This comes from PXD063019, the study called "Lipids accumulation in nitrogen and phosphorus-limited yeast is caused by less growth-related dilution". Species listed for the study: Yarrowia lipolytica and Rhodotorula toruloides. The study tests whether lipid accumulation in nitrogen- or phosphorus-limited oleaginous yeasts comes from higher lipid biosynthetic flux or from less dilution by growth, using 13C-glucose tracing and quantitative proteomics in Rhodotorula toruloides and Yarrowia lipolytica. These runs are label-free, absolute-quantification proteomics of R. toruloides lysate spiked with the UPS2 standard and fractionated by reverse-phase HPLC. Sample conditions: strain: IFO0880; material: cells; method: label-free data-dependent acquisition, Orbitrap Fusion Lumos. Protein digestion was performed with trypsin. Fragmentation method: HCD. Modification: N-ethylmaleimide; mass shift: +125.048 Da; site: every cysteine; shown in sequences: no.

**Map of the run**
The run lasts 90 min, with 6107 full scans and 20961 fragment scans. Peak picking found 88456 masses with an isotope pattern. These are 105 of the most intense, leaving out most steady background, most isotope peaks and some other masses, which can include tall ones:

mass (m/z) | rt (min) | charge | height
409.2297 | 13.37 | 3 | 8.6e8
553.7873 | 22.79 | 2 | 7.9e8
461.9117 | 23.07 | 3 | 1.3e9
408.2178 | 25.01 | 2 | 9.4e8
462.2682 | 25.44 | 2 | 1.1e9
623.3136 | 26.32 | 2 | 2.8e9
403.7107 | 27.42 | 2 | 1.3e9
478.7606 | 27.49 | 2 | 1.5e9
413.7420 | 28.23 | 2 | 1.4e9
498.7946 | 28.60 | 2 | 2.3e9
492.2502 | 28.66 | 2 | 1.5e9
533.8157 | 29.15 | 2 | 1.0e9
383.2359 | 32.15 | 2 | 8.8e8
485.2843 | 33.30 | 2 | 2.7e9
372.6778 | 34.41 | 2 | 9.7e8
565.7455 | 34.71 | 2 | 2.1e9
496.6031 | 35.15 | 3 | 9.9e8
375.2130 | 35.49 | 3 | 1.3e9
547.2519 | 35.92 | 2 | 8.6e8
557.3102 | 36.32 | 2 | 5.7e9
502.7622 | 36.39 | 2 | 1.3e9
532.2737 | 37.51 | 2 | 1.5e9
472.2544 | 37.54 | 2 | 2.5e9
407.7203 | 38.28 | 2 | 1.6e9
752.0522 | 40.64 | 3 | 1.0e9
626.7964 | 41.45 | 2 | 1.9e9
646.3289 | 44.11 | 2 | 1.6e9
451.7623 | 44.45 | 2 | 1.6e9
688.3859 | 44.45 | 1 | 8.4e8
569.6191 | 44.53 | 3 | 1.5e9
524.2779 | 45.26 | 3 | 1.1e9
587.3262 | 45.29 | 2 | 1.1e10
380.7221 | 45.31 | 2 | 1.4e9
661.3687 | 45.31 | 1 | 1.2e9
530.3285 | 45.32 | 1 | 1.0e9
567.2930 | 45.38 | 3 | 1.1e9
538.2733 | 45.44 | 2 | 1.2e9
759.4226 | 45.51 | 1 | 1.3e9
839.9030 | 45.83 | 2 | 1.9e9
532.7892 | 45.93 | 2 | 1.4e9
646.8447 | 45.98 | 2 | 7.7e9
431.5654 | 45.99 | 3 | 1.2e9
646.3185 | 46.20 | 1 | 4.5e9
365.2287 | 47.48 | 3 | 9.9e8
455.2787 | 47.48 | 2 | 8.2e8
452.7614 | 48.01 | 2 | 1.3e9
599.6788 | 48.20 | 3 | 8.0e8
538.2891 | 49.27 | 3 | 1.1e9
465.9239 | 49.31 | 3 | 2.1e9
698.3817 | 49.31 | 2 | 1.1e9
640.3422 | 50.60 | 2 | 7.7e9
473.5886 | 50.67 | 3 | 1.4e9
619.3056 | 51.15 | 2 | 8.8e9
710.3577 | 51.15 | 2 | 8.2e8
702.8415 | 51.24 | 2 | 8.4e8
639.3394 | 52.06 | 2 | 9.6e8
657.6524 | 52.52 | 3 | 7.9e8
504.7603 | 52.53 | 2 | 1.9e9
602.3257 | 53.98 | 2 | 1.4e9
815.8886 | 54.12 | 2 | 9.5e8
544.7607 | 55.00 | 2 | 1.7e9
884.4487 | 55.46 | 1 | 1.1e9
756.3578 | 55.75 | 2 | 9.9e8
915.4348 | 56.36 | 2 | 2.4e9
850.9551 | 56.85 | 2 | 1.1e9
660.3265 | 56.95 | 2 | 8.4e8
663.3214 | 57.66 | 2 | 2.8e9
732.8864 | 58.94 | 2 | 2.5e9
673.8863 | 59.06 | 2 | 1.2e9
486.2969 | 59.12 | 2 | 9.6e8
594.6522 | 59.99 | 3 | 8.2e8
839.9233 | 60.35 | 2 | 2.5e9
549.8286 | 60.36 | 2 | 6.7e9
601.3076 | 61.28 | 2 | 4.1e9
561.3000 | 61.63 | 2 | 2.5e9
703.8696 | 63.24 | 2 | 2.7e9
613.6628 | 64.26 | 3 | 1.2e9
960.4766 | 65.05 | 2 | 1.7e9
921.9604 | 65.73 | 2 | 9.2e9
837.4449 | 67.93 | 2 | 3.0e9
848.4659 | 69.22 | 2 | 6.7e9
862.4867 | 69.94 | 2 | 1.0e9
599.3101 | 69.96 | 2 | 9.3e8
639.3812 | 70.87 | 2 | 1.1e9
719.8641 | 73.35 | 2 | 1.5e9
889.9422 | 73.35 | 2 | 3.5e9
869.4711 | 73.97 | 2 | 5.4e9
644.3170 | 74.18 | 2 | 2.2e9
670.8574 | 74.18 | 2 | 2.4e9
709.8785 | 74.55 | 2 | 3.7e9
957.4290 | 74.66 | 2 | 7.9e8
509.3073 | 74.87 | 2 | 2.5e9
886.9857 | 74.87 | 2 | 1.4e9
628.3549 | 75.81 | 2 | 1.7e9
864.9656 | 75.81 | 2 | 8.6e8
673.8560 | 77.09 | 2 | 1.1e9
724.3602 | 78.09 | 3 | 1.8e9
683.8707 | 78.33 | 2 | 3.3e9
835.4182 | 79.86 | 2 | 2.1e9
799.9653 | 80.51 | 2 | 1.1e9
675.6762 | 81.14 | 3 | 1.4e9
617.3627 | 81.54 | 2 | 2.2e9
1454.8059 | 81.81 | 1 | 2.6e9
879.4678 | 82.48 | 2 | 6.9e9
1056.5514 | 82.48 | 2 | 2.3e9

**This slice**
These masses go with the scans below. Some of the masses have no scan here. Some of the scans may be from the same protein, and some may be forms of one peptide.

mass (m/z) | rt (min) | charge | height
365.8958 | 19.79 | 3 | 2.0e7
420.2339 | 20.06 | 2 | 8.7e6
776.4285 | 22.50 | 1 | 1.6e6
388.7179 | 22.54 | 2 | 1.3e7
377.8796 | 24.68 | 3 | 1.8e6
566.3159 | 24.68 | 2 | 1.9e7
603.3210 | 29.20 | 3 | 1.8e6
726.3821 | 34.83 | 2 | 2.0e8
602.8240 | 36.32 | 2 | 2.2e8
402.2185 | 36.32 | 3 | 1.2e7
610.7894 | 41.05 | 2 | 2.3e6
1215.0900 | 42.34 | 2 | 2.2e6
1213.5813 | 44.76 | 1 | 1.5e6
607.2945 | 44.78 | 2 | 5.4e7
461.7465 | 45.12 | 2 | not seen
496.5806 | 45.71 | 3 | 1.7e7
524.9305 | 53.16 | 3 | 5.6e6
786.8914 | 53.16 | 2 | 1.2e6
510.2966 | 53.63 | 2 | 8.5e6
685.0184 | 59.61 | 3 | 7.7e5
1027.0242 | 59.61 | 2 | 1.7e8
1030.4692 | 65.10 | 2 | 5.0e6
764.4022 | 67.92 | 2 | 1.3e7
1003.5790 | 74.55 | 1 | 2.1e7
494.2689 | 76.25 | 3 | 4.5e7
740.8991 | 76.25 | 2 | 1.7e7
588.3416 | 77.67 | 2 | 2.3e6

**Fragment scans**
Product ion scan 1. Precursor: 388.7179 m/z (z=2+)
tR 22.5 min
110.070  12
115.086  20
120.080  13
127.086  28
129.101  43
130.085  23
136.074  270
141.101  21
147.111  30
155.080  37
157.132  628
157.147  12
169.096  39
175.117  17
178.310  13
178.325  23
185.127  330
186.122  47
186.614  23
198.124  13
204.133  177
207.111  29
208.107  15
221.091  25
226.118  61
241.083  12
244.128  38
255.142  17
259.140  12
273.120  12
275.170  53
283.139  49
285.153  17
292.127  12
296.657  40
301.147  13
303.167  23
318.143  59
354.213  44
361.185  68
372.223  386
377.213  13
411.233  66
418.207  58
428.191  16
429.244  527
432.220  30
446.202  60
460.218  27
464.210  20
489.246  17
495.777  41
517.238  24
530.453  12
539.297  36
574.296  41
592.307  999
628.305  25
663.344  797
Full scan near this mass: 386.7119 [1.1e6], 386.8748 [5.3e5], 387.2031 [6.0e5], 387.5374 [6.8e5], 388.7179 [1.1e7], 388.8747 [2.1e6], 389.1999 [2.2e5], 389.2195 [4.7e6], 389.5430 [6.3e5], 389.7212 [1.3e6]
Potential peptides: {"IAYGPAGK": 0.99}
Source protein: FGENESH: predicted gene_8.73 protein (FGENESH: predicted gene_8.73, A0A0K3CIA7)
Ion assignments: {"127.086": "int. GP-CO", "129.101": "y(1)-H2O", "130.085": "y(1)-NH3", "136.074": "imm(Y)", "141.101": "int. PA-CO", "147.111": "y(1)", "155.080": "int. GP", "157.132": "a(2)", "169.096": "int. PA", "185.127": "b(2)", "186.122": "y(2)-H2O", "186.614": "y(4)++", "204.133": "y(2)", "221.091": "int. YG", "226.118": "int. GPA", "275.170": "y(3)", "283.139": "int. GPAG", "292.127": "int. AYG", "296.657": "y(6)++", "318.143": "int. YGP", "354.213": "y(4)-H2O", "372.223": "y(4)", "429.244": "y(5)", "592.307": "y(6)", "663.344": "y(7)"}

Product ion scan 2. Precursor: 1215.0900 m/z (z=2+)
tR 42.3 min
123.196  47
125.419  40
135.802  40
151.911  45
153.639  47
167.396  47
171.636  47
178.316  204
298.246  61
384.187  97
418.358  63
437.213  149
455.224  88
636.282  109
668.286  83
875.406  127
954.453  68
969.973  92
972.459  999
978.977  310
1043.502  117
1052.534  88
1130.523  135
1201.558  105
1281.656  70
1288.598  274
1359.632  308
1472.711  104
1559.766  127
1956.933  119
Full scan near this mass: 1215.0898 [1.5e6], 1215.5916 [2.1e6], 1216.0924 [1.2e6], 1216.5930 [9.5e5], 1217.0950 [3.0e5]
Potential peptides: {"SAAATAPQTASIASASAPPAASEDASK": 0.90}
Source protein: Maintenance of telomere capping protein 1 (FGENESH: predicted gene_8.230, A0A0K3CFL7)
Ion assignments: {"384.187": "b(5)-H2O", "455.224": "b(6)-H2O", "636.282": "y(6)", "875.406": "y(9)", "954.453": "y(10)-H2O", "969.973": "y(21)-H2O++", "972.459": "y(10)", "978.977": "y(21)++", "1043.502": "y(11)", "1052.534": "b(12)-H2O", "1130.523": "y(12)", "1201.558": "y(13)", "1281.656": "b(15)-H2O", "1288.598": "y(14)", "1359.632": "y(15)", "1472.711": "y(16)", "1559.766": "y(17)", "1956.933": "y(21)"}

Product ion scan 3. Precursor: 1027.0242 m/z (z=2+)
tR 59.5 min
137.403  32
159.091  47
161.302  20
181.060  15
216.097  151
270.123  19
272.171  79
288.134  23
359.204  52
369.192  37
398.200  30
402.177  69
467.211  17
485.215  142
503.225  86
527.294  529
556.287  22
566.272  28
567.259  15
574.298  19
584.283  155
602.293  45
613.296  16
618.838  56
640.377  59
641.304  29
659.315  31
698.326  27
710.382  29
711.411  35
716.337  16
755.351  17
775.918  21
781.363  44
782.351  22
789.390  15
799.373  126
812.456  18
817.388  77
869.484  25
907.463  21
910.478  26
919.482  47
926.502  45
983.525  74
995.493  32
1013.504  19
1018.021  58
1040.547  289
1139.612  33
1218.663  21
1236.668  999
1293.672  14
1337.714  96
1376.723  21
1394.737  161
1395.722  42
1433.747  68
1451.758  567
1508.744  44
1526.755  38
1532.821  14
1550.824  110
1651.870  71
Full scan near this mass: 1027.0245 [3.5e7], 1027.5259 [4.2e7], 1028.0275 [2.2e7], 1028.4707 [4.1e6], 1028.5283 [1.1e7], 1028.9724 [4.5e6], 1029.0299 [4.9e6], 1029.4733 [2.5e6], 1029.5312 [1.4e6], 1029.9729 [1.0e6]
Potential peptides: {"SQWTVGGTPVGGGGTALPASPR": 0.99}
Source protein: Maintenance of telomere capping protein 1 (FGENESH: predicted gene_8.230, A0A0K3CFL7)
Ion assignments: {"159.091": "imm(W)", "216.097": "b(2)", "270.123": "int. WT-H2O", "272.171": "y(2)", "288.134": "int. WT", "359.204": "y(3)", "402.177": "b(3)", "485.215": "b(4)-H2O", "503.225": "b(4)", "527.294": "y(5)", "574.298": "a(5)", "584.283": "b(5)-H2O", "602.293": "b(5)", "618.838": "y(14)++", "640.377": "y(6)", "641.304": "b(6)-H2O", "659.315": "b(6)", "698.326": "b(7)-H2O", "711.411": "y(7)", "716.337": "b(7)", "775.918": "y(18)++", "789.390": "a(8)", "799.373": "b(8)-H2O", "812.456": "y(8)", "817.388": "b(8)", "869.484": "y(9)", "910.478": "y(20)-H2O++", "919.482": "y(20)++", "926.502": "y(10)", "983.525": "y(11)", "995.493": "b(10)-H2O", "1013.504": "b(10)", "1018.021": "precursor-H2O++", "1040.547": "y(12)", "1139.612": "y(13)", "1218.663": "y(14)-H2O", "1236.668": "y(14)", "1337.714": "y(15)", "1376.723": "y(16)-H2O", "1394.737": "y(16)", "1433.747": "y(17)-H2O", "1451.758": "y(17)", "1508.744": "b(17)-H2O", "1526.755": "b(17)", "1532.821": "y(18)-H2O", "1550.824": "y(18)", "1651.870": "y(19)"}

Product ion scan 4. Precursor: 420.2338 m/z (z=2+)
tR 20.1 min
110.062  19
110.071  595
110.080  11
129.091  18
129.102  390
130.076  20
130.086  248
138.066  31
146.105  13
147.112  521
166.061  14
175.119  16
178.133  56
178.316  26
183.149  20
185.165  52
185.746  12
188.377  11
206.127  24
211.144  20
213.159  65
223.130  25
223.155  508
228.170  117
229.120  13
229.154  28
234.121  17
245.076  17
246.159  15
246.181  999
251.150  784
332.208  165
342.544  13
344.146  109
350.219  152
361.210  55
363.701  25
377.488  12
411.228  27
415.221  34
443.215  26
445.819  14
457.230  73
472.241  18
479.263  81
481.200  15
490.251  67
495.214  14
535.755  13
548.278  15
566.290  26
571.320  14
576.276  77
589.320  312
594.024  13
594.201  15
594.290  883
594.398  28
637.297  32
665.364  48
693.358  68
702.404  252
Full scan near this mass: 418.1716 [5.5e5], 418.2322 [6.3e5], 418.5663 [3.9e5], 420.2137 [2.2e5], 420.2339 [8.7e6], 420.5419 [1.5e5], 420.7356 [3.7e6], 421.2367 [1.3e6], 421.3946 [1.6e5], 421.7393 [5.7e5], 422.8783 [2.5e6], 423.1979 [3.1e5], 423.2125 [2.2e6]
Potential peptides: {"HLVEDVK": 0.99}
Source protein: T-complex protein 1 subunit zeta (AAT19DRAFT_10046, A0A2T0A1R3)
Ion assignments: {"110.071": "imm(H)", "129.102": "y(1)-H2O", "130.086": "y(1)-NH3", "147.112": "y(1)", "185.165": "int. LV-CO", "213.159": "int. LV", "223.155": "a(2)", "228.170": "y(2)-H2O", "229.120": "int. VE", "229.154": "y(2)-NH3", "245.076": "int. ED", "246.181": "y(2)", "251.150": "b(2)", "332.208": "b(3)-H2O", "344.146": "int. VED", "350.219": "b(3)", "361.210": "y(3)", "411.228": "precursor-H2O++", "443.215": "int. VEDV", "457.230": "int. LVED", "472.241": "y(4)-H2O", "479.263": "b(4)", "490.251": "y(4)", "566.290": "a(5)", "576.276": "b(5)-H2O", "589.320": "y(5)", "594.290": "b(5)", "665.364": "a(6)", "693.358": "b(6)", "702.404": "y(6)"}

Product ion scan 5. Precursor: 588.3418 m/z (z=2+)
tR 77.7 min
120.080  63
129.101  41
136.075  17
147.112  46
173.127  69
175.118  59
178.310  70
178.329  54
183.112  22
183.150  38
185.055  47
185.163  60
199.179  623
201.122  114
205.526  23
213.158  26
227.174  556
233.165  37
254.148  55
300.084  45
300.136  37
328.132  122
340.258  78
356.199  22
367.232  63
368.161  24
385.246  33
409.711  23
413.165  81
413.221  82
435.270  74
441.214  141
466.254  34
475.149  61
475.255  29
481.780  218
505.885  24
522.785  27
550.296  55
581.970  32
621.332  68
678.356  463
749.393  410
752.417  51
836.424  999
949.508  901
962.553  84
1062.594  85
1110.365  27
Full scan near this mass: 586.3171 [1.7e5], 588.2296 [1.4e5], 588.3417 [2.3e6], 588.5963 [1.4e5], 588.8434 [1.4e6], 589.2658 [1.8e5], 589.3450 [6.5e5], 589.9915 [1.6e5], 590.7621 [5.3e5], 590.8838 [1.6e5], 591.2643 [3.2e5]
Potential peptides: {"LLLSAGADIFR": 0.99}
Source protein: RHTO0S08e00782g1_1 (RHTO0S_08e00782g, A0A061B1L3)
Ion assignments: {"120.080": "imm(F)", "173.127": "int. LS-CO", "175.118": "y(1)", "183.112": "int. LS-H2O", "199.179": "a(2)", "201.122": "int. LS", "227.174": "b(2)", "340.258": "b(3)", "385.246": "int. LLSA", "409.711": "y(8)-H2O++", "435.270": "y(3)", "466.254": "y(9)-H2O++", "475.255": "y(9)++", "550.296": "y(4)", "621.332": "y(5)", "678.356": "y(6)", "749.393": "y(7)", "836.424": "y(8)", "949.508": "y(9)", "1062.594": "y(10)"}

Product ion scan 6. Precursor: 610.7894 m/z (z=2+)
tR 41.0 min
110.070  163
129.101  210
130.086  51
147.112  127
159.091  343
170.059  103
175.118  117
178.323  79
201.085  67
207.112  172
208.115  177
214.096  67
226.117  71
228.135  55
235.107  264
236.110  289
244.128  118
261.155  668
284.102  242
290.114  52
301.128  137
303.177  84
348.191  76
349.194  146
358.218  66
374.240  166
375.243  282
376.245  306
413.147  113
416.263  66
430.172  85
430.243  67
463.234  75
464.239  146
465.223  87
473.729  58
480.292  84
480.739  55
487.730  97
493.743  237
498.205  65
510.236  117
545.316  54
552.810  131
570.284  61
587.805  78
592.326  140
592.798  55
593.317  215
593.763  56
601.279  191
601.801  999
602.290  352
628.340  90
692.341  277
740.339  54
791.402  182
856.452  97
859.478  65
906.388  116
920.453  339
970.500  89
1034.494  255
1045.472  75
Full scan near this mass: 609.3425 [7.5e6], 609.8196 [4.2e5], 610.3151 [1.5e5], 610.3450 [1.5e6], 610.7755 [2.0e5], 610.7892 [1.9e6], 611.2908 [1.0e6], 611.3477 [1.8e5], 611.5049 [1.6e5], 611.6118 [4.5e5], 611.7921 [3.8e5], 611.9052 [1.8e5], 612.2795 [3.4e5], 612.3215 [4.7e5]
Potential peptides: {"WNEVM[Oxidation]ELQR": 0.99}
Source protein: BY PROTMAP: gi|472581227|gb|EMS18971.1| oxysterol binding protein [Rhodosporidium toruloides NP11] gi|647399977|emb|CDR45006.1| RHTO0S10e04104g1_1 [Rhodosporidium toruloides] (FGENESH: predicted gene_6.235, A0A0K3CFV4)
Ion assignments: {"159.091": "imm(W)", "175.118": "y(1)", "284.102": "b(2)-NH3", "301.128": "b(2)", "303.177": "y(2)", "413.147": "b(3)-NH3", "416.263": "y(3)", "430.172": "b(3)", "628.340": "y(5)-CH4SO", "692.341": "y(5)", "791.402": "y(6)", "856.452": "y(7)-CH4SO", "920.453": "y(7)", "970.500": "y(8)-CH4SO", "1034.494": "y(8)"}

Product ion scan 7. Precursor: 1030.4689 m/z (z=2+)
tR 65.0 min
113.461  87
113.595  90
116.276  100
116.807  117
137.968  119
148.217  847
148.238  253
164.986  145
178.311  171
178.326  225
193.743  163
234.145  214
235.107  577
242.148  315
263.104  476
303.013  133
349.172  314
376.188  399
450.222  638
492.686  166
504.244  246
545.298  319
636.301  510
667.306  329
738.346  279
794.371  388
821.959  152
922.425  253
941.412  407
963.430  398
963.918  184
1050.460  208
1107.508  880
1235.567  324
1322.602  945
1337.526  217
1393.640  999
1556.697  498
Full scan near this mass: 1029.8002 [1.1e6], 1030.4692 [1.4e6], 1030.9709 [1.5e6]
Potential peptides: {"DFLQYASQGQQSAWTDSK": 0.99}
Source protein: Nuclear pore complex protein Nup85 (FGENESH: predicted gene_3.109, A0A0K3CAZ0)
Ion assignments: {"234.145": "y(2)", "235.107": "a(2)", "242.148": "int. LQ", "263.104": "b(2)", "349.172": "y(3)", "376.188": "b(3)", "450.222": "y(4)", "504.244": "b(4)", "636.301": "y(5)", "667.306": "b(5)", "738.346": "b(6)", "794.371": "y(7)", "922.425": "y(8)", "1107.508": "y(10)", "1235.567": "y(11)", "1322.602": "y(12)", "1393.640": "y(13)", "1556.697": "y(14)"}

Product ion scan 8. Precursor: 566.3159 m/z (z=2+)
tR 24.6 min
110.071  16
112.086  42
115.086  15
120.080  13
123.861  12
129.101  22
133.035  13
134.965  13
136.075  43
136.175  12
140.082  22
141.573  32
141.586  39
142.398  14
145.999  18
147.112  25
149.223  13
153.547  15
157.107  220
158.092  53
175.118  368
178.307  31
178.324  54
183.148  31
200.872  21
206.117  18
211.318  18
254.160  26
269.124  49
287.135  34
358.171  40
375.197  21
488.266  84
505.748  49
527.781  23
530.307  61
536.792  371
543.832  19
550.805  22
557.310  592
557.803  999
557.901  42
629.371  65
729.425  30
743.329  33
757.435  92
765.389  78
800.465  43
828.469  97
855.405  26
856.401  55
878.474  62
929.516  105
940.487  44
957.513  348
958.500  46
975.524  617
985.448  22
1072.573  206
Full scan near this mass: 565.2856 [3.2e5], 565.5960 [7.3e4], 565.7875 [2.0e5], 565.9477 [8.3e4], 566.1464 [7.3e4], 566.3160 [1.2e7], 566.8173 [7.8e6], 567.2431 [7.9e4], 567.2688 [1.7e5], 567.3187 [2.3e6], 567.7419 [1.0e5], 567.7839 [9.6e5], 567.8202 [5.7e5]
Potential peptides: {"RPLYVQAER": 0.99}
Source protein: BY PROTMAP: gi|472581659|gb|EMS19382.1| oligosaccharyltransferase complex subunit gamma [Rhodosporidium toruloides NP11] gi|647398378|emb|CDR42237.1| RHTO0S06e11320g1_1 [Rhodosporidium toruloides] (FGENESH: predicted gene_3.634, A0A0K3CCM7)
Ion assignments: {"112.086": "imm(R-NH3)", "136.075": "imm(Y)", "157.107": "y(1)-H2O", "158.092": "y(1)-NH3", "175.118": "y(1)", "254.160": "b(2)", "287.135": "y(2)-NH3", "358.171": "y(3)-NH3", "375.197": "y(3)", "488.266": "y(8)++", "530.307": "b(4)", "557.310": "precursor-H2O++", "557.803": "precursor-NH3++", "629.371": "b(5)", "757.435": "b(6)", "765.389": "y(6)", "828.469": "b(7)", "878.474": "y(7)", "929.516": "a(8)", "940.487": "b(8)-NH3", "957.513": "b(8)", "958.500": "y(8)-NH3", "975.524": "y(8)"}

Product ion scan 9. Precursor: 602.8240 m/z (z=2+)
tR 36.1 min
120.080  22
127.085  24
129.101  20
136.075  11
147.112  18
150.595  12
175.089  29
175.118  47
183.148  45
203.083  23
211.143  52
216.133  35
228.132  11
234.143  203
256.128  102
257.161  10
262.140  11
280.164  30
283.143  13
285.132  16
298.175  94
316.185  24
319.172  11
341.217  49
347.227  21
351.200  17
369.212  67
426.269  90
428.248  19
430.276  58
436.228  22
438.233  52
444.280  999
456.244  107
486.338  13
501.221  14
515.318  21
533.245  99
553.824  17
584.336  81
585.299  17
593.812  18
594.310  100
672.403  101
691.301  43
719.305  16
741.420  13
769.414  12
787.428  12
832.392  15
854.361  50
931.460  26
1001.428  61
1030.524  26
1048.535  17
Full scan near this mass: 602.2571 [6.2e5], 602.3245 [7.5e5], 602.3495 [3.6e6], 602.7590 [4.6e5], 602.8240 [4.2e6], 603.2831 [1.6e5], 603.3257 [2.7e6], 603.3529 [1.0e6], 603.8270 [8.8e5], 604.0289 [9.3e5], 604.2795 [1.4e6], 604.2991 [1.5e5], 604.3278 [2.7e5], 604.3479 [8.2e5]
Potential peptides: {"RFNDGEIVVR": 0.99}
Source protein: 1-acyl-sn-glycerol-3-phosphate acyltransferase (FGENESH: predicted gene_12.322, A0A0K3CSZ1)
Ion assignments: {"120.080": "imm(F)", "175.118": "y(1)", "257.161": "y(2)-NH3", "486.338": "y(4)", "533.245": "b(4)", "593.812": "precursor-H2O++", "594.310": "precursor-NH3++", "672.403": "y(6)", "719.305": "b(6)", "769.414": "y(7)-H2O", "787.428": "y(7)", "832.392": "b(7)", "931.460": "b(8)", "1030.524": "b(9)", "1048.535": "y(9)"}

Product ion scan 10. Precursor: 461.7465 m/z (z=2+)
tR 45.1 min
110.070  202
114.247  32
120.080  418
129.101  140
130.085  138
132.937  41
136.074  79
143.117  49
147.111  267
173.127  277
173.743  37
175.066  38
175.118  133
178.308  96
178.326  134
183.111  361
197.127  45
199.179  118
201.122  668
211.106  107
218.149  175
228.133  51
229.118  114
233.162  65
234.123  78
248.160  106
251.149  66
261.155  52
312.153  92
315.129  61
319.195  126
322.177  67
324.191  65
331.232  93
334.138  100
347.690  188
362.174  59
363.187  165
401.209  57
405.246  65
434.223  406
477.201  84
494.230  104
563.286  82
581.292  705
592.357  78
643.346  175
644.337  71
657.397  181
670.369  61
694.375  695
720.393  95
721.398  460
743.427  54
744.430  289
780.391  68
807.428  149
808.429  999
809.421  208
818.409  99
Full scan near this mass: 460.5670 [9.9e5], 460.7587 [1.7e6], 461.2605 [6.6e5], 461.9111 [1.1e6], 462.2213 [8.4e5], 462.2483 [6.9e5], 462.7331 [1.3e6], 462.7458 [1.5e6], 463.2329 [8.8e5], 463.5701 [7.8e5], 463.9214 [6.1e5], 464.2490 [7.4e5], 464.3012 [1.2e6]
Potential peptides: {"EVLFDATK": 0.95}
Source protein: BY PROTMAP: gi|472581227|gb|EMS18971.1| oxysterol binding protein [Rhodosporidium toruloides NP11] gi|647399977|emb|CDR45006.1| RHTO0S10e04104g1_1 [Rhodosporidium toruloides] (FGENESH: predicted gene_6.235, A0A0K3CFV4)
Ion assignments: {"120.080": "imm(F)", "129.101": "y(1)-H2O", "130.085": "y(1)-NH3", "147.111": "y(1)", "201.122": "a(2)", "211.106": "b(2)-H2O", "229.118": "b(2)", "248.160": "y(2)", "319.195": "y(3)", "324.191": "b(3)-H2O", "334.138": "int. FDA", "347.690": "y(6)++", "434.223": "y(4)", "563.286": "y(5)-H2O", "581.292": "y(5)", "694.375": "y(6)"}
Looks chimeric with: LSEM[Oxidation]ILAK, 2+, precursor 460.76. Ions: y(2) 218.149, y(3) 331.232, b(4) 477.201, y(6) 720.393, y(7) 807.428

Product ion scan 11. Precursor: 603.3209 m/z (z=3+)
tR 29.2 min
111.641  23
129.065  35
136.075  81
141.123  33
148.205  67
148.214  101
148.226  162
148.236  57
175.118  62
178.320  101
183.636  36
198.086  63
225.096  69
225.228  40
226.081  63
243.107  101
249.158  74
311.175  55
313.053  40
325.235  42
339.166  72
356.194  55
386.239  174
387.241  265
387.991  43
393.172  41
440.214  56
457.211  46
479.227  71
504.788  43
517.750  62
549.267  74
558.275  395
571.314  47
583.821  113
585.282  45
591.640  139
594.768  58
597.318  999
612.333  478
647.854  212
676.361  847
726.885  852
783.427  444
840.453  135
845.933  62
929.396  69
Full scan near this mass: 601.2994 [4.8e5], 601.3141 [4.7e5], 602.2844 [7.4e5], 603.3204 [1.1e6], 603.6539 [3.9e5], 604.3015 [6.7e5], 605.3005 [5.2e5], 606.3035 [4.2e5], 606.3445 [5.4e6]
Potential peptides: {"QNLTGAGGTGAAGQVPPRR": 0.99}
Source protein: Maintenance of telomere capping protein 1 (FGENESH: predicted gene_8.230, A0A0K3CFL7)
Ion assignments: {"129.065": "int. GA", "175.118": "y(1)", "225.096": "b(2)-H2O", "226.081": "b(2)-NH3", "243.107": "b(2)", "339.166": "b(3)-NH3", "356.194": "b(3)", "440.214": "b(4)-NH3", "504.788": "y(10)++", "583.821": "y(12)++", "597.318": "precursor-H2O+++", "612.333": "y(13)++", "647.854": "y(14)++", "676.361": "y(15)++", "726.885": "y(16)++", "783.427": "y(17)++", "840.453": "y(18)++"}

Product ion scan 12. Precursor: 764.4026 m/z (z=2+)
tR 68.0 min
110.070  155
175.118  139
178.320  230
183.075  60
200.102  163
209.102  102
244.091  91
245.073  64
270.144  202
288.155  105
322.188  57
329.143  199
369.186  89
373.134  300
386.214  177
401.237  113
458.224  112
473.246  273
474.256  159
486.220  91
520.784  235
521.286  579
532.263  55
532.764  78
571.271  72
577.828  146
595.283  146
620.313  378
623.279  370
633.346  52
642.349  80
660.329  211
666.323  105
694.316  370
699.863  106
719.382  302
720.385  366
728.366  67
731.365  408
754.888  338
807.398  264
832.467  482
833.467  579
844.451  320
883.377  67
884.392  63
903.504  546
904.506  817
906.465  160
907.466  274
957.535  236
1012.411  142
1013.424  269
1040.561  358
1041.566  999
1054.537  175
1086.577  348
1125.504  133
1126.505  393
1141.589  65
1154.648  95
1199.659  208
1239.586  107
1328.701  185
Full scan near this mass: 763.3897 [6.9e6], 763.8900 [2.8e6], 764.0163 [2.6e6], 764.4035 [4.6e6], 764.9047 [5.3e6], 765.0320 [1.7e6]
Potential peptides: {"AQEIELIAADGLER": 0.99}
Source protein: Pol II transcription elongation factor (AAT19DRAFT_14716, A0A2T0A8N5)
Ion assignments: {"175.118": "y(1)", "183.075": "b(2)-NH3", "200.102": "b(2)", "244.091": "int. ADG", "329.143": "b(3)", "571.271": "b(5)", "660.329": "y(6)", "731.365": "y(7)", "844.451": "y(8)", "957.535": "y(9)", "1054.537": "b(10)", "1086.577": "y(10)", "1199.659": "y(11)", "1328.701": "y(12)"}

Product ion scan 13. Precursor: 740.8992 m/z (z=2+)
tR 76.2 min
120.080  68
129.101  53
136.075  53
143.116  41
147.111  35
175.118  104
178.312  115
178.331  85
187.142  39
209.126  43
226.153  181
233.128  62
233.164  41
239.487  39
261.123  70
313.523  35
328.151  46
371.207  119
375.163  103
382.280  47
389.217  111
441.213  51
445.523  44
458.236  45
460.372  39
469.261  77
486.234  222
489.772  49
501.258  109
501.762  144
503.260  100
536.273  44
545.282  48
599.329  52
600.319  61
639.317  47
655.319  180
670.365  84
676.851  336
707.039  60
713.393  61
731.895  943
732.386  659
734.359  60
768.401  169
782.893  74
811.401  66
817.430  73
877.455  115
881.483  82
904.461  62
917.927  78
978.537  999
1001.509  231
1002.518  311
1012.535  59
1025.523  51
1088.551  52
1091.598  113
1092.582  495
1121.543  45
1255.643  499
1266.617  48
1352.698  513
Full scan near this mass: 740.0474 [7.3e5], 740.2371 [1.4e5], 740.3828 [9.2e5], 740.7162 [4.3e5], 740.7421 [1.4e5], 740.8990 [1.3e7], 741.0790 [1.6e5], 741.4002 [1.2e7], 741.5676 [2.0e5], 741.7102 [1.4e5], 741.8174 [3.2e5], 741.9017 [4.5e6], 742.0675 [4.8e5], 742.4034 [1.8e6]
Potential peptides: {"KPYNPILGEFFR": 0.99}
Source protein: BY PROTMAP: gi|472581227|gb|EMS18971.1| oxysterol binding protein [Rhodosporidium toruloides NP11] gi|647399977|emb|CDR45006.1| RHTO0S10e04104g1_1 [Rhodosporidium toruloides] (FGENESH: predicted gene_6.235, A0A0K3CFV4)
Ion assignments: {"120.080": "imm(F)", "136.075": "imm(Y)", "175.118": "y(1)", "209.126": "b(2)-NH3", "226.153": "b(2)", "233.128": "int. PY-CO", "261.123": "int. PY", "371.207": "b(3)-H2O", "375.163": "int. PYN", "389.217": "b(3)", "469.261": "y(3)", "486.234": "b(4)-NH3", "489.772": "y(8)++", "503.260": "b(4)", "600.319": "b(5)", "655.319": "y(5)", "676.851": "y(11)++", "713.393": "b(6)", "731.895": "precursor-H2O++", "732.386": "precursor-NH3++", "768.401": "y(6)", "881.483": "y(7)", "978.537": "y(8)", "1012.535": "b(9)", "1092.582": "y(9)", "1255.643": "y(10)", "1352.698": "y(11)"}
Looks chimeric with: TPTELLSSLTSSPSFASTVHR, 3+, precursor 740.05. Ions: y(6) 670.365, y(7) 817.430, y(8) 904.461, y(9) 1001.509, y(10) 1088.551

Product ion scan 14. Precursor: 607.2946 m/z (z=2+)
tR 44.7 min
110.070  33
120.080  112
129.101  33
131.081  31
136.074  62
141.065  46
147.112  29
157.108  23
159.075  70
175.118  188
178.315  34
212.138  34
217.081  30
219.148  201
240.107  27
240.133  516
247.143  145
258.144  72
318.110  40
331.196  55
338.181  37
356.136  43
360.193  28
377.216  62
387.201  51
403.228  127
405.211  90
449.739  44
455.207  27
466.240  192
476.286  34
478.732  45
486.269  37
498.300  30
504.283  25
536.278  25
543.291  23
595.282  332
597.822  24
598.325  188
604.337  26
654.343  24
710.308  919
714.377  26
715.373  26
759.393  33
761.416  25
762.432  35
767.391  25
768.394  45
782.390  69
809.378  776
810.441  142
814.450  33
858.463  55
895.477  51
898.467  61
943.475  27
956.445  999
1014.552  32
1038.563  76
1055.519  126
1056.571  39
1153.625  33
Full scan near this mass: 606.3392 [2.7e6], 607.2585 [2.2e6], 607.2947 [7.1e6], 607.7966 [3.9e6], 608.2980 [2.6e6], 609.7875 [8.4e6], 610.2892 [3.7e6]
Potential peptides: {"GTVFVDEGAYR": 0.99}
Source protein: Aspartate/glutamate/uridylate kinase (FGENESH: predicted gene_7.81, A0A0K3CH36)
Ion assignments: {"120.080": "imm(F)", "131.081": "a(2)", "136.074": "imm(Y)", "141.065": "b(2)-H2O", "157.108": "y(1)-H2O", "159.075": "b(2)", "175.118": "y(1)", "219.148": "int. VF-CO", "240.133": "b(3)-H2O", "247.143": "int. VF", "258.144": "b(3)", "338.181": "y(2)", "377.216": "a(4)", "387.201": "b(4)-H2O", "405.211": "b(4)", "466.240": "y(4)", "476.286": "a(5)", "478.732": "y(8)++", "486.269": "b(5)-H2O", "504.283": "b(5)", "595.282": "y(5)", "710.308": "y(6)", "809.378": "y(7)", "956.445": "y(8)", "1055.519": "y(9)"}

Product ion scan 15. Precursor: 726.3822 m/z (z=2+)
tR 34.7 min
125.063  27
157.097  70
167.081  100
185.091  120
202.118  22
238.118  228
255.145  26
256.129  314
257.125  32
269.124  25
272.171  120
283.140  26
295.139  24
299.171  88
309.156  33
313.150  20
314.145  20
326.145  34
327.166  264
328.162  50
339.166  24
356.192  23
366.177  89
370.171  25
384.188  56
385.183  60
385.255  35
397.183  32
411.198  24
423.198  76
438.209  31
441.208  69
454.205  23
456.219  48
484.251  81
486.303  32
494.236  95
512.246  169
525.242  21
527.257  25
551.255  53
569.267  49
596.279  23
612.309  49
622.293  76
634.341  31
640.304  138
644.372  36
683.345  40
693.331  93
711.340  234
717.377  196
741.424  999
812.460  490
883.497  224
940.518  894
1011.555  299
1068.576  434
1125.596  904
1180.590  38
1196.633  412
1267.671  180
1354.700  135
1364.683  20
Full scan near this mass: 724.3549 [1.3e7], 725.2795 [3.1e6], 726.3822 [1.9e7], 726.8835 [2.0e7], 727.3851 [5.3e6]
Potential peptides: {"PSAAGGAGAAPGTTLPR": 0.99}
Source protein: Maintenance of telomere capping protein 1 (FGENESH: predicted gene_8.230, A0A0K3CFL7)
Ion assignments: {"157.097": "a(2)", "167.081": "b(2)-H2O", "185.091": "b(2)", "238.118": "b(3)-H2O", "255.145": "y(2)-NH3", "256.129": "b(3)", "257.125": "int. AAGG", "272.171": "y(2)", "299.171": "a(4)", "309.156": "b(4)-H2O", "327.166": "b(4)", "356.192": "a(5)", "366.177": "b(5)-H2O", "384.188": "b(5)", "385.255": "y(3)", "423.198": "b(6)-H2O", "441.208": "b(6)", "484.251": "a(7)", "486.303": "y(4)", "494.236": "b(7)-H2O", "512.246": "b(7)", "551.255": "b(8)-H2O", "569.267": "b(8)", "612.309": "a(9)", "622.293": "b(9)-H2O", "634.341": "y(15)++", "640.304": "b(9)", "644.372": "y(6)", "683.345": "a(10)", "693.331": "b(10)-H2O", "711.340": "b(10)", "717.377": "precursor-H2O++", "741.424": "y(7)", "812.460": "y(8)", "883.497": "y(9)", "940.518": "y(10)", "1011.555": "y(11)", "1068.576": "y(12)", "1125.596": "y(13)", "1180.590": "b(15)", "1196.633": "y(14)", "1267.671": "y(15)", "1354.700": "y(16)"}

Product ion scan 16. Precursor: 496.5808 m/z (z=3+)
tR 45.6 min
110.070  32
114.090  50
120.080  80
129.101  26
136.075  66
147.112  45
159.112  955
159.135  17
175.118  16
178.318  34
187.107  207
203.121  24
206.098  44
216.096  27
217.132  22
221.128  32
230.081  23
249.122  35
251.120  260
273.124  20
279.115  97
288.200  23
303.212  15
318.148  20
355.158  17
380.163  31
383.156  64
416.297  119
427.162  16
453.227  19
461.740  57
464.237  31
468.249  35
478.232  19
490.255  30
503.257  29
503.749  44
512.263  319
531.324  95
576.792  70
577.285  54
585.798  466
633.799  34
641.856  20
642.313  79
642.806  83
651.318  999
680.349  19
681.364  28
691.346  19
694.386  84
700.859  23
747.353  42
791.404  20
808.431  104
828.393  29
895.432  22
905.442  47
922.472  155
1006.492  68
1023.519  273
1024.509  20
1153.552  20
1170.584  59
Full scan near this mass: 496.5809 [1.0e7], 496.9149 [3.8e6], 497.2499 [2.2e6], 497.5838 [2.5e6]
Potential peptides: {"SVMFTNNYDLRK": 0.99}
Source protein: RHTO0S08e00782g1_1 (RHTO0S_08e00782g, A0A061B1L3)
Ion assignments: {"120.080": "imm(F)", "129.101": "y(1)-H2O", "136.075": "imm(Y)", "147.112": "y(1)", "159.112": "a(2)", "187.107": "b(2)", "216.096": "int. TN", "221.128": "int. FT-CO", "249.122": "int. FT", "251.120": "int. MF-CO", "279.115": "int. MF", "303.212": "y(2)", "318.148": "b(3)", "380.163": "int. MFT", "416.297": "y(3)", "453.227": "y(7)-NH3++", "461.740": "y(7)++", "503.257": "y(8)-H2O++", "503.749": "y(8)-NH3++", "512.263": "y(8)++", "531.324": "y(4)", "576.792": "y(9)-H2O++", "577.285": "y(9)-NH3++", "585.798": "y(9)++", "642.313": "y(10)-H2O++", "642.806": "y(10)-NH3++", "651.318": "y(10)++", "694.386": "y(5)", "791.404": "y(6)-NH3", "808.431": "y(6)", "905.442": "y(7)-NH3", "922.472": "y(7)", "1006.492": "y(8)-NH3", "1023.519": "y(8)", "1153.552": "y(9)-NH3", "1170.584": "y(9)"}

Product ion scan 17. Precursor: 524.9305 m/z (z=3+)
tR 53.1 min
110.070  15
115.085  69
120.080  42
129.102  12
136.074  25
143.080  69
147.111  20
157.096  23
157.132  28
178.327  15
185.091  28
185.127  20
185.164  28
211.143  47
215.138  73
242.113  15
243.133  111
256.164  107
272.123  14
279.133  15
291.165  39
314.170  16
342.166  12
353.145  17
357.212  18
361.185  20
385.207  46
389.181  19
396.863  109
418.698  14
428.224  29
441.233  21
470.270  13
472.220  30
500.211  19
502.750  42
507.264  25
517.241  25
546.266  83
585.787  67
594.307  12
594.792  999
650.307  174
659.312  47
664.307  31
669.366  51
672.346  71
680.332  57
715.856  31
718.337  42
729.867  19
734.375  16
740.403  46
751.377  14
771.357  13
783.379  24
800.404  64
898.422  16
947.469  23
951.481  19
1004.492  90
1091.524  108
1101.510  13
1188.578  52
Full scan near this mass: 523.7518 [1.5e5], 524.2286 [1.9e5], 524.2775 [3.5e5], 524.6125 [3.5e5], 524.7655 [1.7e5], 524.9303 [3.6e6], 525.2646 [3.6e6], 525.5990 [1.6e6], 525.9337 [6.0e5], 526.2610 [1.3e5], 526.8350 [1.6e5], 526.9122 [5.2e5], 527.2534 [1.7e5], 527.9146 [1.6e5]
Potential peptides: {"AALEPSGFQFPHGSK": 0.99}
Source protein: M-phase inducer phosphatase (FGENESH: predicted gene_7.196, A0A0K3CHD7)
Ion assignments: {"110.070": "imm(H)", "115.085": "a(2)", "120.080": "imm(F)", "129.102": "y(1)-H2O", "143.080": "b(2)", "147.111": "y(1)", "157.096": "int. PS-CO", "157.132": "int. AL-CO", "185.091": "int. PS", "185.127": "int. AL", "215.138": "int. LE-CO", "242.113": "int. PSG", "243.133": "int. LE", "256.164": "b(3)", "291.165": "y(3)", "314.170": "int. ALE", "357.212": "a(4)", "385.207": "b(4)", "389.181": "int. PSGF", "428.224": "y(4)", "502.750": "y(9)++", "507.264": "y(5)-H2O", "517.241": "int. PSGFQ", "546.266": "y(10)++", "585.787": "y(11)-H2O++", "594.792": "y(11)++", "650.307": "y(12)-H2O++", "659.312": "y(12)++", "664.307": "int. PSGFQF", "672.346": "y(6)", "715.856": "y(13)++", "751.377": "y(14)++", "783.379": "y(7)-NH3", "800.404": "y(7)", "947.469": "y(8)", "1004.492": "y(9)", "1091.524": "y(10)", "1188.578": "y(11)"}

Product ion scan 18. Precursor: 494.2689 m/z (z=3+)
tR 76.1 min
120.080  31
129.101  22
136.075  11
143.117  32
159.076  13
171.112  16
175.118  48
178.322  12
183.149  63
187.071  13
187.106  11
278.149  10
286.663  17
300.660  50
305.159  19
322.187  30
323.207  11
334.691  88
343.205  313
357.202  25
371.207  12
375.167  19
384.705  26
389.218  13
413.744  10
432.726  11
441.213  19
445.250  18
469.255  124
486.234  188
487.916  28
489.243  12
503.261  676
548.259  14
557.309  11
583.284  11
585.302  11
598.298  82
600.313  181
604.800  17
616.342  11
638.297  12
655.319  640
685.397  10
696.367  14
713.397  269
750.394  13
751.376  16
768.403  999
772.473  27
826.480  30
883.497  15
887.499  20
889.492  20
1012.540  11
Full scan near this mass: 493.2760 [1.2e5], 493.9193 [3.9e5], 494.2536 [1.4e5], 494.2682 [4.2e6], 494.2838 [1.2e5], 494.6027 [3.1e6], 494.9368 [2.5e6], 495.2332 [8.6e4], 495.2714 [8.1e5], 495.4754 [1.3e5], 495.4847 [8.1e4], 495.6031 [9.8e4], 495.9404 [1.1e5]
Same neutral mass as scan 13, at another charge and at about the same time. The peaks in common include scan 13's b(4), b(5), b(6), b(9), y(1), y(3), y(5) and y(6).
Potential peptides: {"KPYNPILGEFFR": 0.99}
Source protein: BY PROTMAP: gi|472581227|gb|EMS18971.1| oxysterol binding protein [Rhodosporidium toruloides NP11] gi|647399977|emb|CDR45006.1| RHTO0S10e04104g1_1 [Rhodosporidium toruloides] (FGENESH: predicted gene_6.235, A0A0K3CFV4)
Ion assignments: {"120.080": "imm(F)", "136.075": "imm(Y)", "143.117": "int. LG-CO", "159.076": "int. GE-CO", "171.112": "int. LG", "175.118": "y(1)", "187.071": "int. GE", "300.660": "b(5)++", "305.159": "y(2)-NH3", "322.187": "y(2)", "357.202": "b(6)++", "371.207": "b(3)-H2O", "375.167": "int. PYN", "384.705": "y(6)++", "389.218": "b(3)", "413.744": "b(7)++", "469.255": "y(3)", "486.234": "b(4)-NH3", "503.261": "b(4)", "583.284": "b(5)-NH3", "585.302": "int. PYNPI", "598.298": "y(4)", "600.313": "b(5)", "638.297": "y(5)-NH3", "655.319": "y(5)", "685.397": "a(6)", "696.367": "b(6)-NH3", "713.397": "b(6)", "750.394": "y(6)-H2O", "751.376": "y(6)-NH3", "768.403": "y(6)", "826.480": "b(7)", "883.497": "b(8)", "1012.540": "b(9)"}

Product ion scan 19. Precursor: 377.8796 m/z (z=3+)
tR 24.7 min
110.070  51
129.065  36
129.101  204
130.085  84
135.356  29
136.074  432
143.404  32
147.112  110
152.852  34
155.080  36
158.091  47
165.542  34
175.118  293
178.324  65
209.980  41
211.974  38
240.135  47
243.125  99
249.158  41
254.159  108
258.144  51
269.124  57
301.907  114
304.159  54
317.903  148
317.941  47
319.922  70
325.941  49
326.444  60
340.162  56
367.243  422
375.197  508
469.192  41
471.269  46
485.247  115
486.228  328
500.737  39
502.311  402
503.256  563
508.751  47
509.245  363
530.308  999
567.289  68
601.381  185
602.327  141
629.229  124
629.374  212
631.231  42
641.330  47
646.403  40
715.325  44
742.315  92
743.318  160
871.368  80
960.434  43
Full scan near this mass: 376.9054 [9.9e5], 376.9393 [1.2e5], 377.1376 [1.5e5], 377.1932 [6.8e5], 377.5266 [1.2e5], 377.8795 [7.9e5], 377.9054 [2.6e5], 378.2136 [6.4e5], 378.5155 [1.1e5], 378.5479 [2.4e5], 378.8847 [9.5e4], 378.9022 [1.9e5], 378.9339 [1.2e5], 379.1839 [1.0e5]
The same neutral mass as scan 8, at another charge and at about the same time. The peaks in common include scan 8's b(2), b(4), b(5), y(1) and y(3).
Potential peptides: {"RPLYVQAER": 0.99}
Source protein: BY PROTMAP: gi|472581659|gb|EMS19382.1| oligosaccharyltransferase complex subunit gamma [Rhodosporidium toruloides NP11] gi|647398378|emb|CDR42237.1| RHTO0S06e11320g1_1 [Rhodosporidium toruloides] (FGENESH: predicted gene_3.634, A0A0K3CCM7)
Ion assignments: {"136.074": "imm(Y)", "158.091": "y(1)-NH3", "175.118": "y(1)", "243.125": "y(4)-H2O++", "254.159": "b(2)", "304.159": "y(2)", "367.243": "b(3)", "375.197": "y(3)", "485.247": "y(4)-H2O", "486.228": "y(4)-NH3", "502.311": "a(4)", "503.256": "y(4)", "530.308": "b(4)", "601.381": "a(5)", "602.327": "y(5)", "629.374": "b(5)"}

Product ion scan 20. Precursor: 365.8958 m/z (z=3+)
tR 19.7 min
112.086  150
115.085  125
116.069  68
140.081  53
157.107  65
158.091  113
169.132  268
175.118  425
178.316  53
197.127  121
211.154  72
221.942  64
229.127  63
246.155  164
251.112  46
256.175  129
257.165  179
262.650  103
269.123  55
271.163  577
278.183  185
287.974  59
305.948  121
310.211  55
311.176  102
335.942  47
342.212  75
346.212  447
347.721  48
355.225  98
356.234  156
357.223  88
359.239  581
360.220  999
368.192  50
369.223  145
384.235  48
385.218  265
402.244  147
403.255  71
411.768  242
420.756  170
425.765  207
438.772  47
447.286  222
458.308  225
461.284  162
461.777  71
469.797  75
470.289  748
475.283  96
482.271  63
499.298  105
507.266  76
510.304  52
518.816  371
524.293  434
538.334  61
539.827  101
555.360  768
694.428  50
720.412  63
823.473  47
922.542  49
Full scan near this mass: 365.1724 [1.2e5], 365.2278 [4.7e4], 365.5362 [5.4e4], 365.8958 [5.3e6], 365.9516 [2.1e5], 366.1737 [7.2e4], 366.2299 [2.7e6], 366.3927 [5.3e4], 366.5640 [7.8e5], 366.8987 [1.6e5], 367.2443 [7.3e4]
Potential peptides: {"RVERPVLAR": 0.99}
Source protein: Pol II transcription elongation factor (AAT19DRAFT_14716, A0A2T0A8N5)
Ion assignments: {"112.086": "imm(R-NH3)", "157.107": "y(1)-H2O", "158.091": "y(1)-NH3", "169.132": "int. PV-CO", "175.118": "y(1)", "197.127": "int. PV", "229.127": "y(2)-NH3", "246.155": "y(2)", "256.175": "b(2)", "262.650": "b(4)-NH3++", "271.163": "b(4)++", "278.183": "y(5)++", "310.211": "int. PVL", "311.176": "b(5)-NH3++", "342.212": "y(3)-NH3", "347.721": "y(6)-NH3++", "356.234": "y(6)++", "357.223": "a(3)", "359.239": "y(3)", "360.220": "precursor-NH3+++", "368.192": "b(3)-NH3", "369.223": "b(6)++", "385.218": "b(3)", "420.756": "y(7)++", "425.765": "b(7)++", "458.308": "y(4)", "461.284": "b(8)++", "461.777": "y(8)-NH3++", "470.289": "y(8)++", "482.271": "int. VERP", "524.293": "b(4)-NH3", "538.334": "y(5)-NH3", "555.360": "y(5)", "694.428": "y(6)-NH3", "720.412": "b(6)-NH3", "823.473": "y(7)-NH3", "922.542": "y(8)-NH3"}

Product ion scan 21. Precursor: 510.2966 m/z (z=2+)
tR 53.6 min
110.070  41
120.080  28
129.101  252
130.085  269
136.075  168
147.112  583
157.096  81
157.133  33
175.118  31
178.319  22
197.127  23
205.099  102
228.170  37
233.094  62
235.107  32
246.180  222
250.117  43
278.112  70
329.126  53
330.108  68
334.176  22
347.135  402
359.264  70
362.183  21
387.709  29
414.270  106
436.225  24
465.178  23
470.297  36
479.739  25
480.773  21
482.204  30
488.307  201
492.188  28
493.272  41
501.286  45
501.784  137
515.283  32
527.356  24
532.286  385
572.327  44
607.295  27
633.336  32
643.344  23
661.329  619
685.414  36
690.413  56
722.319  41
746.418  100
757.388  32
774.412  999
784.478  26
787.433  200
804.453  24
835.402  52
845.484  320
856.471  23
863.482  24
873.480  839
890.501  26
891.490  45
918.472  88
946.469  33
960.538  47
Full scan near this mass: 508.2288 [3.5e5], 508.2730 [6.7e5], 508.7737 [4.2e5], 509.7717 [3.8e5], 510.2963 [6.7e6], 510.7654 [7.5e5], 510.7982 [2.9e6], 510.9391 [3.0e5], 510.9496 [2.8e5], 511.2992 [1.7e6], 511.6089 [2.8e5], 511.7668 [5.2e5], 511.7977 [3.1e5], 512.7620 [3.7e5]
Potential peptides: {"RLFDELVK": 0.99}
Source protein: RHTO0S08e00782g1_1 (RHTO0S_08e00782g, A0A061B1L3)
Ion assignments: {"120.080": "imm(F)", "129.101": "y(1)-H2O", "130.085": "y(1)-NH3", "147.112": "y(1)", "228.170": "y(2)-H2O", "246.180": "y(2)", "359.264": "y(3)", "387.709": "b(6)++", "470.297": "y(4)-H2O", "488.307": "y(4)", "501.286": "precursor-H2O++", "501.784": "precursor-NH3++", "532.286": "b(4)", "633.336": "a(5)", "661.329": "b(5)", "746.418": "a(6)", "757.388": "b(6)-NH3", "774.412": "b(6)", "845.484": "a(7)", "863.482": "y(7)", "873.480": "b(7)"}

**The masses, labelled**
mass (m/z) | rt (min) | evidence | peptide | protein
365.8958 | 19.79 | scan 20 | RVERPVLAR | Pol II transcription elongation factor (A0A2T0A8N5)
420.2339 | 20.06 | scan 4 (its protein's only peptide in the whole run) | HLVEDVK | T-complex protein 1 subunit zeta (A0A2T0A1R3) (rests on one peptide)
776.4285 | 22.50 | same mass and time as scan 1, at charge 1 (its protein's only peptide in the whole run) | IAYGPAGK | FGENESH: predicted gene_8.73 protein (A0A0K3CIA7) (rests on one peptide)
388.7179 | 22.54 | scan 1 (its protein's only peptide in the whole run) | IAYGPAGK | FGENESH: predicted gene_8.73 protein (A0A0K3CIA7) (rests on one peptide)
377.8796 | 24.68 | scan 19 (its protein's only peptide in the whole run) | RPLYVQAER | BY PROTMAP: gi|472581659|gb|EMS19382.1| oligosaccharyltransferase complex subunit gamma [Rhodosporidium toruloides NP11] gi|647398378|emb|CDR42237.1| RHTO0S06e11320g1_1 [Rhodosporidium toruloides] (A0A0K3CCM7) (rests on one peptide)
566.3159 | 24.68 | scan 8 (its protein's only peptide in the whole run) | RPLYVQAER | BY PROTMAP: gi|472581659|gb|EMS19382.1| oligosaccharyltransferase complex subunit gamma [Rhodosporidium toruloides NP11] gi|647398378|emb|CDR42237.1| RHTO0S06e11320g1_1 [Rhodosporidium toruloides] (A0A0K3CCM7) (rests on one peptide)
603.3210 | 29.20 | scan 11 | QNLTGAGGTGAAGQVPPRR | Maintenance of telomere capping protein 1 (A0A0K3CFL7)
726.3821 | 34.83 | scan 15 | PSAAGGAGAAPGTTLPR | Maintenance of telomere capping protein 1 (A0A0K3CFL7)
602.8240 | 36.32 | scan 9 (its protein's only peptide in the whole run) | RFNDGEIVVR | 1-acyl-sn-glycerol-3-phosphate acyltransferase (A0A0K3CSZ1) (rests on one peptide)
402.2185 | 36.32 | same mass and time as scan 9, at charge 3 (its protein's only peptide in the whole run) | RFNDGEIVVR | 1-acyl-sn-glycerol-3-phosphate acyltransferase (A0A0K3CSZ1) (rests on one peptide)
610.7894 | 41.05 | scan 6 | WNEVM[Oxidation]ELQR | BY PROTMAP: gi|472581227|gb|EMS18971.1| oxysterol binding protein [Rhodosporidium toruloides NP11] gi|647399977|emb|CDR45006.1| RHTO0S10e04104g1_1 [Rhodosporidium toruloides] (A0A0K3CFV4)
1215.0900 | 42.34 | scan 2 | SAAATAPQTASIASASAPPAASEDASK | Maintenance of telomere capping protein 1 (A0A0K3CFL7)
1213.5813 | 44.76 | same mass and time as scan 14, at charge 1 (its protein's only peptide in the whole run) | GTVFVDEGAYR | Aspartate/glutamate/uridylate kinase (A0A0K3CH36) (rests on one peptide)
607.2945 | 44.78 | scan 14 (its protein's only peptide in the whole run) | GTVFVDEGAYR | Aspartate/glutamate/uridylate kinase (A0A0K3CH36) (rests on one peptide)
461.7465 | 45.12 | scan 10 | EVLFDATK | BY PROTMAP: gi|472581227|gb|EMS18971.1| oxysterol binding protein [Rhodosporidium toruloides NP11] gi|647399977|emb|CDR45006.1| RHTO0S10e04104g1_1 [Rhodosporidium toruloides] (A0A0K3CFV4)
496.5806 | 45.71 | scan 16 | SVMFTNNYDLRK | RHTO0S08e00782g1_1 (A0A061B1L3)
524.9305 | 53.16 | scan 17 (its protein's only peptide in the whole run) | AALEPSGFQFPHGSK | M-phase inducer phosphatase (A0A0K3CHD7) (rests on one peptide)
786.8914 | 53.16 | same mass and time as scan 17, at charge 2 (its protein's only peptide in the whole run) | AALEPSGFQFPHGSK | M-phase inducer phosphatase (A0A0K3CHD7) (rests on one peptide)
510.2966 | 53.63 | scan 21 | RLFDELVK | RHTO0S08e00782g1_1 (A0A061B1L3)
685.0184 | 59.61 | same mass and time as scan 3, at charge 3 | SQWTVGGTPVGGGGTALPASPR | Maintenance of telomere capping protein 1 (A0A0K3CFL7)
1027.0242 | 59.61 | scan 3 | SQWTVGGTPVGGGGTALPASPR | Maintenance of telomere capping protein 1 (A0A0K3CFL7)
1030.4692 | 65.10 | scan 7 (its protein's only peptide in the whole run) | DFLQYASQGQQSAWTDSK | Nuclear pore complex protein Nup85 (A0A0K3CAZ0) (rests on one peptide)
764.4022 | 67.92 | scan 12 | AQEIELIAADGLER | Pol II transcription elongation factor (A0A2T0A8N5)
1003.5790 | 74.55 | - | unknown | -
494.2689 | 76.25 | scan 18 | KPYNPILGEFFR | BY PROTMAP: gi|472581227|gb|EMS18971.1| oxysterol binding protein [Rhodosporidium toruloides NP11] gi|647399977|emb|CDR45006.1| RHTO0S10e04104g1_1 [Rhodosporidium toruloides] (A0A0K3CFV4)
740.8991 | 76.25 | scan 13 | KPYNPILGEFFR | BY PROTMAP: gi|472581227|gb|EMS18971.1| oxysterol binding protein [Rhodosporidium toruloides NP11] gi|647399977|emb|CDR45006.1| RHTO0S10e04104g1_1 [Rhodosporidium toruloides] (A0A0K3CFV4)
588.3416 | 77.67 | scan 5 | LLLSAGADIFR | RHTO0S08e00782g1_1 (A0A061B1L3)

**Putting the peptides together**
- Scans 2, 3, 11 and 15: 4 peptides of Maintenance of telomere capping protein 1 (FGENESH: predicted gene_8.230, A0A0K3CFL7). These scans cover residues 34-50, 134-152 and 159-207 of its 572 residues.
- Scans 5, 16 and 21: 3 peptides of RHTO0S08e00782g1_1 (RHTO0S_08e00782g, A0A061B1L3). These scans cover residues 287-297, 309-320 and 630-637 of its 689 residues.
- Scans 6, 10, 13 and 18: 3 peptides of BY PROTMAP: gi|472581227|gb|EMS18971.1| oxysterol binding protein [Rhodosporidium toruloides NP11] gi|647399977|emb|CDR45006.1| RHTO0S10e04104g1_1 [Rhodosporidium toruloides] (FGENESH: predicted gene_6.235, A0A0K3CFV4). These scans cover residues 143-154, 301-309 and 316-323 of its 458 residues.
- Scans 12 and 20: 2 peptides of Pol II transcription elongation factor (AAT19DRAFT_14716, A0A2T0A8N5). These scans cover residues 416-429 and 1393-1401 of its 1414 residues.